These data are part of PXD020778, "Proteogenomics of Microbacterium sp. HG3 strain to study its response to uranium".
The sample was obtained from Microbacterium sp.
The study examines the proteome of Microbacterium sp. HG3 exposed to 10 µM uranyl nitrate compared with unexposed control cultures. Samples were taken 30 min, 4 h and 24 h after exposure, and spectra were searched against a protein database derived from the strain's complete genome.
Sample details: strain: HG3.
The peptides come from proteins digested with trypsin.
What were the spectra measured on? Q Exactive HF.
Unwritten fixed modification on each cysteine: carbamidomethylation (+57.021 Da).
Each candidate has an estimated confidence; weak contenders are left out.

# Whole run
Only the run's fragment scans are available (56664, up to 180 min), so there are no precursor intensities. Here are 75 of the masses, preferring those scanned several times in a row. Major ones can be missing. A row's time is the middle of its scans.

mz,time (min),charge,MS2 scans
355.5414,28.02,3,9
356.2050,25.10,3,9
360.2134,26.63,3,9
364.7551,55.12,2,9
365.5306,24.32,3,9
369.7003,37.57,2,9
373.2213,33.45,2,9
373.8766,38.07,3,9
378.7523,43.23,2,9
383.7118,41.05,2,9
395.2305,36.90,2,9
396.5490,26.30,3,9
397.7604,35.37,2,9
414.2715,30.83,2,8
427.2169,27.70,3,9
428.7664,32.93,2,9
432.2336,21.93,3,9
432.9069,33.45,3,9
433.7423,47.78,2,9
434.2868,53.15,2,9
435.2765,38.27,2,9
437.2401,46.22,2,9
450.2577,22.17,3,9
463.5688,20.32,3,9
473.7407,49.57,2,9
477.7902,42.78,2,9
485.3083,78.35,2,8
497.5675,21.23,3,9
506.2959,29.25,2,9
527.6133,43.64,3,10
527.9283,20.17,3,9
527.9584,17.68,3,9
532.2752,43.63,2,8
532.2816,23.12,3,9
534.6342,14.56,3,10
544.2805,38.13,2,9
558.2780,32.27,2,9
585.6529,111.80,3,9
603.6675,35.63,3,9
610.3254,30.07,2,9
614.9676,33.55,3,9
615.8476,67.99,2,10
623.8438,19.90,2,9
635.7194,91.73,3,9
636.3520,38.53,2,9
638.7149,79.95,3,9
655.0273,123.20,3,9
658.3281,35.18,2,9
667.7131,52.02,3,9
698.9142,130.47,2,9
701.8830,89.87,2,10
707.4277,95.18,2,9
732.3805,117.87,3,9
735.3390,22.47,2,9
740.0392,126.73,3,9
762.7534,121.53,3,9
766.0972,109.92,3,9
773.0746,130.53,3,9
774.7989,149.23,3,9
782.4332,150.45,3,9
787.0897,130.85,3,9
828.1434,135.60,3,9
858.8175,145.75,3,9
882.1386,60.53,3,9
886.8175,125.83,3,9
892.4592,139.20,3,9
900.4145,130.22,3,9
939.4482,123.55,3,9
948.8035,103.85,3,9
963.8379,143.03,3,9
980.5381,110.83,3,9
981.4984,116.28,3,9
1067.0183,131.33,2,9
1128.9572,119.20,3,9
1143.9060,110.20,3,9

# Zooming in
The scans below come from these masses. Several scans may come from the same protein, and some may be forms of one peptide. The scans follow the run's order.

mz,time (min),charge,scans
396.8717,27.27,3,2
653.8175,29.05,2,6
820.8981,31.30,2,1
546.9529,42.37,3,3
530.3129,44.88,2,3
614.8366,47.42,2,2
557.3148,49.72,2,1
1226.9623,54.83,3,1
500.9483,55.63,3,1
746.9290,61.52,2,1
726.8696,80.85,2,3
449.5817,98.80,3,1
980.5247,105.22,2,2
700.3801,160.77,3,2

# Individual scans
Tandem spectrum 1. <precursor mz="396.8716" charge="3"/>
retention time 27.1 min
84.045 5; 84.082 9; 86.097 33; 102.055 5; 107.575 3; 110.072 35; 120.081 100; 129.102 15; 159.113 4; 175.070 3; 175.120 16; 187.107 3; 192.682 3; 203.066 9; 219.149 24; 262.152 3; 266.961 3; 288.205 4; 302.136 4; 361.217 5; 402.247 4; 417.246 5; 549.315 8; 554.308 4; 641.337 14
Fragment assignments:
* 84.045 = imm(E-H2O)
* 86.097 = imm(L/I)
* 102.055 = imm(E)
* 110.072 = imm(H)
* 120.081 = imm(F)
* 159.113 = internal VS-CO
* 175.070 = internal SD-CO
* 175.120 = y1
* 187.107 = internal VS
* 203.066 = internal SD
* 219.149 = a2
* 288.205 = y2
* 302.136 = internal VSD
* 417.246 = y3
* 554.308 = y4
* 641.337 = y5
Sequences that fit:
1. FVSDVSHELR	0.99
Protein: Sensor histidine kinase MtrB (F6W70_05975, A0AAD3X467, Microbacterium maritypicum)

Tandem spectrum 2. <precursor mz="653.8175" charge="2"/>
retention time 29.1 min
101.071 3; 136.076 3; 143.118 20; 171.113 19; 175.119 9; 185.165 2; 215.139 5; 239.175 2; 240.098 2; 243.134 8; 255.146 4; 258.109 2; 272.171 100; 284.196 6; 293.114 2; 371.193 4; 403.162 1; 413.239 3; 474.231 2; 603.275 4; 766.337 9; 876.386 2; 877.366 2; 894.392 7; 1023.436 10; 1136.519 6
Fragment assignments:
* 101.071 = imm(Q)
* 136.076 = imm(Y)
* 143.118 = a2
* 171.113 = b2
* 175.119 = y1
* 215.139 = internal IE-CO
* 240.098 = internal EQ-H2O
* 243.134 = internal IE
* 255.146 = y2-NH3
* 258.109 = internal EQ
* 272.171 = y2
* 284.196 = b3
* 293.114 = internal YE
* 371.193 = internal IEQ
* 413.239 = b4
* 474.231 = y4
* 603.275 = y5
* 766.337 = y6
* 876.386 = y7-H2O
* 877.366 = y7-NH3
* 894.392 = y7
* 1023.436 = y8
* 1136.519 = y9
Sequences that fit:
1. AVIEQYESDPR	0.99

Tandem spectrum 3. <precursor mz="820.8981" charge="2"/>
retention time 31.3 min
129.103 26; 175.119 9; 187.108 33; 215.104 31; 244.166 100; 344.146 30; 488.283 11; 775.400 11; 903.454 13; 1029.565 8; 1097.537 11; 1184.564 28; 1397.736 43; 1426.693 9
Fragment assignments:
* 175.119 = y1
* 187.108 = a2
* 215.104 = b2
* 344.146 = b3
* 488.283 = y4
* 775.400 = y7
* 903.454 = y8
* 1097.537 = y10
* 1184.564 = y11
* 1426.693 = y13
Sequences that fit:
1. DVELSGHQATDEIAR	0.99

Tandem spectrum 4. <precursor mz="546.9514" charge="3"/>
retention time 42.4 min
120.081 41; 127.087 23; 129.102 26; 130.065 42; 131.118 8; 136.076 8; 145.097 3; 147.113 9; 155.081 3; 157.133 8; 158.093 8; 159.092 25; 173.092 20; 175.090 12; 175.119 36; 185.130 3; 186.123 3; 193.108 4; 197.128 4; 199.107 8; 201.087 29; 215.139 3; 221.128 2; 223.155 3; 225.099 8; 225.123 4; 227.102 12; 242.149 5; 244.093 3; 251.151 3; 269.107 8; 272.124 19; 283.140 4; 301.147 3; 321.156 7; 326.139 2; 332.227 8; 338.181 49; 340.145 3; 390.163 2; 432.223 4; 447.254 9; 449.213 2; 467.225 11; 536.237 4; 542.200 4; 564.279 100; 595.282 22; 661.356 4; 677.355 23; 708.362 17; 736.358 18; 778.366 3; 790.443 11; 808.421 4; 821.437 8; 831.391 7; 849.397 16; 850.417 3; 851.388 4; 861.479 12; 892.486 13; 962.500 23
Fragment assignments:
* 136.076 = imm(Y)
* 145.097 = internal TA-CO
* 155.081 = internal TA-H2O
* 157.133 = internal AL-CO
* 158.093 = y1-NH3
* 173.092 = internal TA
* 175.090 = a2
* 175.119 = y1
* 185.130 = internal AL
* 197.128 = internal IT-H2O
* 199.107 = internal PE-CO
* 215.139 = internal IT
* 223.155 = internal HI-CO
* 225.099 = internal HS
* 227.102 = internal PE
* 251.151 = internal HI
* 321.156 = y2-NH3
* 338.181 = y2
* 340.145 = b3
* 390.163 = internal PEY
* 449.213 = y3-H2O
* 467.225 = y3
* 564.279 = y4
* 677.355 = y5
* 778.366 = b7
* 790.443 = y6
* 831.391 = b8-H2O
* 849.397 = b8
* 861.479 = y7
* 962.500 = b9
Sequences that fit:
1. AMHSHITALLPEYR	0.99
Protein: N-acetyltransferase domain-containing protein (MLI01_30640, A0A4Y4BBH0, Microbacterium maritypicum)
Apparently also in the isolation window: HMGTDWTFDVDGKK (3+, m/z 546.25): y1 147.113, b2 269.107, y3 332.227, y4 447.254, b5 542.200, y7 808.421

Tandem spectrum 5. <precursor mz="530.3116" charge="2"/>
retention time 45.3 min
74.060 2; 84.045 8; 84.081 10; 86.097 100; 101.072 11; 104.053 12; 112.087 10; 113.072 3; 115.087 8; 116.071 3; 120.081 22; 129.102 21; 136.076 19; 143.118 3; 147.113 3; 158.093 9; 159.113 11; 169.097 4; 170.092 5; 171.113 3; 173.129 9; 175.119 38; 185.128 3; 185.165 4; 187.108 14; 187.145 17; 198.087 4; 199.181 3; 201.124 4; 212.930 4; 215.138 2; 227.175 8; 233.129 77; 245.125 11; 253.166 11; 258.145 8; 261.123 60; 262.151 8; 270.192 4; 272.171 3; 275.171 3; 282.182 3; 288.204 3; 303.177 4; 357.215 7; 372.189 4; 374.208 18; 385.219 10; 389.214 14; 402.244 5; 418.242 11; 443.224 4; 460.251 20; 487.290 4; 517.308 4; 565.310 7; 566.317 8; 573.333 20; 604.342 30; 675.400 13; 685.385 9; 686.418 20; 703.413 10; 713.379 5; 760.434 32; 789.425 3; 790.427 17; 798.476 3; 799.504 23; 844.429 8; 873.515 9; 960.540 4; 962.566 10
Fragment assignments:
* 86.097 = imm(L/I)
* 112.087 = imm(R-NH3)
* 158.093 = y1-NH3
* 159.113 = a2
* 169.097 = b2-H2O
* 175.119 = y1
* 187.108 = b2
* 245.125 = y2-NH3
* 258.145 = internal SLG
* 262.151 = y2
* 282.182 = b3-H2O
* 357.215 = b4
* 418.242 = y4
* 517.308 = y5
* 604.342 = y6
* 703.413 = y7
* 760.434 = y8
* 798.476 = b9
* 873.515 = y9
* 960.540 = y10
Sequences that fit:
1. VSLGVSVGVSR	0.99
Protein: NUDIX hydrolase (NMQ05_13755, A0ACD4B481, Microbacterium maritypicum)
Apparently also in the isolation window: M[Oxidation]ILLLTSPR (2+, m/z 530.31): y2 272.171, y4 460.251, y5 573.333, y6 686.418, y7 799.504

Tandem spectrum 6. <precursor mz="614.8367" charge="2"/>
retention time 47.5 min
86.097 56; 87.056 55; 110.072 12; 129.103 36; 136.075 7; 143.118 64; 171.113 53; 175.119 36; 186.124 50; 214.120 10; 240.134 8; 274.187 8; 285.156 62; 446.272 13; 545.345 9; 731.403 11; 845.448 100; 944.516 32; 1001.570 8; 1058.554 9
Fragment assignments:
* 86.097 = imm(L/I)
* 87.056 = imm(N)
* 143.118 = a2
* 171.113 = b2
* 175.119 = y1
* 186.124 = internal NV-CO
* 214.120 = internal NV
* 274.187 = y2
* 285.156 = b3
* 446.272 = y4
* 545.345 = y5
* 731.403 = y7
* 845.448 = y8
* 944.516 = y9
* 1058.554 = y10
Sequences that fit:
1. GLNVNDAVTAVR	0.99
Protein: ABC transporter permease (PWF71_02105, A0AAJ5VC18, Microbacterium maritypicum)

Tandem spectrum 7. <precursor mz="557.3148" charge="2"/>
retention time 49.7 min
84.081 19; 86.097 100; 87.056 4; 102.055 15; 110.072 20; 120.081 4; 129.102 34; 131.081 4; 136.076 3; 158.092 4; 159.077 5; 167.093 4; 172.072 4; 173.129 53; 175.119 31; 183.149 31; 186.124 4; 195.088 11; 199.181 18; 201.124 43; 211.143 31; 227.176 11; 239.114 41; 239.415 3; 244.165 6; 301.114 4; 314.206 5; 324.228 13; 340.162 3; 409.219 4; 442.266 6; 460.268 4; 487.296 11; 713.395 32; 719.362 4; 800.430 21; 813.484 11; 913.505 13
Fragment assignments:
* 86.097 = imm(L/I)
* 102.055 = imm(E)
* 158.092 = y1-NH3
* 173.129 = a2
* 175.119 = y1
* 199.181 = internal LL-CO
* 201.124 = b2
* 227.176 = internal LL
* 314.206 = b3
* 487.296 = y4
* 713.395 = y6
* 800.430 = y7
* 913.505 = y8
Sequences that fit:
1. SLLSPELQAR	0.98
Protein: Sensor histidine kinase MtrB (F6W70_05975, A0AAD3X467, Microbacterium maritypicum)

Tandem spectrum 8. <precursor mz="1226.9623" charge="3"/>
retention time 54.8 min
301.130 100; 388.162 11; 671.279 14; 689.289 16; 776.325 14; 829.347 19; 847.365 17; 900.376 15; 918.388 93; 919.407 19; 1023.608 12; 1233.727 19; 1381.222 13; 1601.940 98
Fragment assignments:
* 301.130 = b2
* 388.162 = b3
* 671.279 = b6-H2O
* 689.289 = b6
* 776.325 = b7
* 829.347 = b8-H2O
* 847.365 = b8
* 900.376 = b9-H2O
* 918.388 = b9
* 1023.608 = y10
* 1233.727 = y12
* 1601.940 = y16
Sequences that fit:
1. YHSETASAAPAAASDAPAQAAHPVTAPIPVIGSQPVAR as its M+1 isotope	0.55
2. anything else	0.45

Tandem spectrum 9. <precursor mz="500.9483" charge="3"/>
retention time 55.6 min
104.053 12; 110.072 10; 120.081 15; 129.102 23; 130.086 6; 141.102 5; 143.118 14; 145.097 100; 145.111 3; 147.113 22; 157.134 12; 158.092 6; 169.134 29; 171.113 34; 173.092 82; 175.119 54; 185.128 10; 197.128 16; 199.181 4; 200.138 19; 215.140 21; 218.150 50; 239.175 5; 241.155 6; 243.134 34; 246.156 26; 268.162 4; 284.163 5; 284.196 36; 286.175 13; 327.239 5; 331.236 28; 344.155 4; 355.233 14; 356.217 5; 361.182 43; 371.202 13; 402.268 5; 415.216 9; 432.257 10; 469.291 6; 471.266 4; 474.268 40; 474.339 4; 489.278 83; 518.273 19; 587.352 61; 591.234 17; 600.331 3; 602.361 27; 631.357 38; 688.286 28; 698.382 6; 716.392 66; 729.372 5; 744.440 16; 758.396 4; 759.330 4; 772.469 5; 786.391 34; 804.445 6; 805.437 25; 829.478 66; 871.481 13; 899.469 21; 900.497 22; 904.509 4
Fragment assignments:
* 104.053 = imm(M)
* 158.092 = y1-NH3
* 175.119 = y1
* 432.257 = y4
* 469.291 = b4
* 471.266 = y5-H2O
* 489.278 = y5
* 600.331 = b5
* 602.361 = y6
* 729.372 = b6
* 758.396 = a7
* 772.469 = y8
* 786.391 = b7
* 871.481 = a8
* 899.469 = b8
Sequences that fit:
1. LRAQMEGLLGSGLR	0.99
Protein: N-acetyltransferase domain-containing protein (MLI01_30640, A0A4Y4BBH0, Microbacterium maritypicum)
Apparently also in the isolation window: TALEILGER (2+, m/z 501.29): b2 173.092, b3 286.175, y3 361.182, b4 415.216, y4 474.268, y5 587.352, y6 716.392, y7 829.478

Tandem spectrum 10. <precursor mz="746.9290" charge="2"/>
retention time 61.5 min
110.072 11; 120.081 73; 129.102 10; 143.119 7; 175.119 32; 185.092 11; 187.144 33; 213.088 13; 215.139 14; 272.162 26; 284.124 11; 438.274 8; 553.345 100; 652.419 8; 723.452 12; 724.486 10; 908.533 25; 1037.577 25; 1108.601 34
Fragment assignments:
* 175.119 = y1
* 187.144 = a2
* 215.139 = b2
* 272.162 = b3
* 438.274 = b5-H2O
* 553.345 = y5
* 652.419 = y6
* 723.452 = y7
* 908.533 = y9
* 1108.601 = y11
Sequences that fit:
1. TIGIAEGQAVPPALR	0.99
Protein: DNA polymerase III subunit delta (NMQ05_13855, A0ACD4B3F4, Microbacterium maritypicum)

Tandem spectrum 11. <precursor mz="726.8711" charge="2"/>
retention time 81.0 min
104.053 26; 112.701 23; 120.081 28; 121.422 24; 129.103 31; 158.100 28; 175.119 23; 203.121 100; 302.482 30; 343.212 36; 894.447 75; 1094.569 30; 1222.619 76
Fragment assignments:
* 104.053 = imm(M)
* 120.081 = imm(F)
* 175.119 = y1
* 203.121 = a2
* 343.212 = y3
* 894.447 = y8
* 1094.569 = y10
* 1222.619 = y12
Sequences that fit:
1. MVGASIAFFGEPAR	0.90
Protein: N-acetyltransferase domain-containing protein (MLI01_30640, A0A4Y4BBH0, Microbacterium maritypicum)

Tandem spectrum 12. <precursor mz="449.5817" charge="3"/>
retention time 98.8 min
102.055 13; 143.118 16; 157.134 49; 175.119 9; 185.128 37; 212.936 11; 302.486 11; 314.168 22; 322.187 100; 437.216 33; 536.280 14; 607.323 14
Fragment assignments:
* 102.055 = imm(E)
* 157.134 = a2
* 175.119 = y1
* 185.128 = b2
* 314.168 = b3
* 322.187 = y2
* 437.216 = y3
* 536.280 = y4
* 607.323 = y5
Sequences that fit:
1. ALEIAELAVDFR	0.99
Protein: adenosine deaminase (add1, A0A4Y4B7Y2, Microbacterium maritypicum)

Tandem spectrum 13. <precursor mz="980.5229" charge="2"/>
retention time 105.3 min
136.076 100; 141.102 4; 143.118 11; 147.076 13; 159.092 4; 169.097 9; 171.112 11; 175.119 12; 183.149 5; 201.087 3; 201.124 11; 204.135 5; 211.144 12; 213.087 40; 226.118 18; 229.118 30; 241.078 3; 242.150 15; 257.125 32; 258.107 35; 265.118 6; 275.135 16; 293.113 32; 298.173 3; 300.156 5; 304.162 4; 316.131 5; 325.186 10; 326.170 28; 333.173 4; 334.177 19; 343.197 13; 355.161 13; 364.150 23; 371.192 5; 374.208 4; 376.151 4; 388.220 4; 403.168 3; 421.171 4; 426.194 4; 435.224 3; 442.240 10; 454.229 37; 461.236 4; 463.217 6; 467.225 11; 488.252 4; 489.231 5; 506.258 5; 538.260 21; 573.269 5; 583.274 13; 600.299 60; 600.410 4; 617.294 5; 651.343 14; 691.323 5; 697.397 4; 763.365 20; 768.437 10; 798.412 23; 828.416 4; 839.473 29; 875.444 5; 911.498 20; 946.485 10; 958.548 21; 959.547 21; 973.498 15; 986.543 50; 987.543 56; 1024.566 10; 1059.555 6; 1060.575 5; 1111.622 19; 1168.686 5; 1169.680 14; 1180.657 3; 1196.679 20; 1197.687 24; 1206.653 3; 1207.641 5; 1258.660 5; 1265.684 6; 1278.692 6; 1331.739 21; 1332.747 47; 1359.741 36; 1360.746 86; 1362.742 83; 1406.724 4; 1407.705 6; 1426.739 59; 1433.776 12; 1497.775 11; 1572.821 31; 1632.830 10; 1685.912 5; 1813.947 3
Fragment assignments: none made
Sequences that fit: unidentified

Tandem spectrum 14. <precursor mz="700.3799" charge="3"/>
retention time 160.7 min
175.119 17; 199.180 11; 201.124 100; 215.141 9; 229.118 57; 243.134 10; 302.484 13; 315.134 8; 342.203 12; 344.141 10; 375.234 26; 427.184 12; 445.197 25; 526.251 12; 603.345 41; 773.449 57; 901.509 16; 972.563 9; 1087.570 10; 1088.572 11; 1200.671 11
Fragment assignments:
* 175.119 = y1
* 201.124 = a2
* 215.141 = internal EL-CO
* 229.118 = b2
* 243.134 = internal EL
* 342.203 = internal VEL
* 344.141 = b3
* 375.234 = y3
* 427.184 = b4-H2O
* 445.197 = b4
* 526.251 = b5-H2O
* 603.345 = y5
* 773.449 = y7
* 901.509 = y8
* 1087.570 = y10
* 1088.572 = y10 iso1
* 1200.671 = y11
Sequences that fit:
1. DLDTVELILDAQGLLDSIR	0.99
Protein: N-acetyltransferase domain-containing protein (MLI01_30640, A0A4Y4BBH0, Microbacterium maritypicum)

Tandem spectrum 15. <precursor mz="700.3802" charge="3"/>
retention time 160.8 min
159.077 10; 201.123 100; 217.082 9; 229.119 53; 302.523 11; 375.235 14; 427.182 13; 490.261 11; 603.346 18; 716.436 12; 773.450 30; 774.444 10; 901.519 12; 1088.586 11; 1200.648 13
The same precursor as scan 14 and at about the same time. The peaks in common include scan 14's b2, y3, y5, y7, y8 and y11.
Fragment assignments:
* 201.123 = a2
* 217.082 = internal DT
* 229.119 = b2
* 375.235 = y3
* 427.182 = b4-H2O
* 490.261 = y4
* 603.346 = y5
* 716.436 = y6
* 773.450 = y7
* 901.519 = y8
* 1200.648 = y11
Sequences that fit:
1. DLDTVELILDAQGLLDSIR	0.90
Protein: N-acetyltransferase domain-containing protein (MLI01_30640, A0A4Y4BBH0, Microbacterium maritypicum)

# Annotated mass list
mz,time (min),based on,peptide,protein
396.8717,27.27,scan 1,FVSDVSHELR,Sensor histidine kinase MtrB (A0AAD3X467)
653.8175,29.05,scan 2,AVIEQYESDPR,-
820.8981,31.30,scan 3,DVELSGHQATDEIAR,-
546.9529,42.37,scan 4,AMHSHITALLPEYR,N-acetyltransferase domain-containing protein (A0A4Y4BBH0)
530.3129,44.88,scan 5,VSLGVSVGVSR,NUDIX hydrolase (A0ACD4B481)
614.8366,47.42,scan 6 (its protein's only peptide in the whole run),GLNVNDAVTAVR,ABC transporter permease (A0AAJ5VC18) (rests on one peptide)
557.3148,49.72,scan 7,SLLSPELQAR,Sensor histidine kinase MtrB (A0AAD3X467)
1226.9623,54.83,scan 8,YHSETASAAPAAASDAPAQAAHPVTAPIPVIGSQPVAR as its M+1 isotope (uncertain),-
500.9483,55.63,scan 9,LRAQMEGLLGSGLR,N-acetyltransferase domain-containing protein (A0A4Y4BBH0)
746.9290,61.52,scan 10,TIGIAEGQAVPPALR,DNA polymerase III subunit delta (A0ACD4B3F4)
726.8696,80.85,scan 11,MVGASIAFFGEPAR,N-acetyltransferase domain-containing protein (A0A4Y4BBH0)
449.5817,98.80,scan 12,ALEIAELAVDFR,add1
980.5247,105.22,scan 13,no label,-
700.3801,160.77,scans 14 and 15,DLDTVELILDAQGLLDSIR,N-acetyltransferase domain-containing protein (A0A4Y4BBH0)

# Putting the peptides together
- Scans 1 and 7: 2 peptides of Sensor histidine kinase MtrB (F6W70_05975, A0AAD3X467, Microbacterium maritypicum). These scans cover residues 141-150 and 296-305 of its 559 residues.
- Scans 4, 9, 11, 14 and 15: 4 peptides of N-acetyltransferase domain-containing protein (MLI01_30640, A0A4Y4BBH0, Microbacterium maritypicum). These scans cover residues 24-42, 76-89, 91-104 and 220-233 of its 247 residues.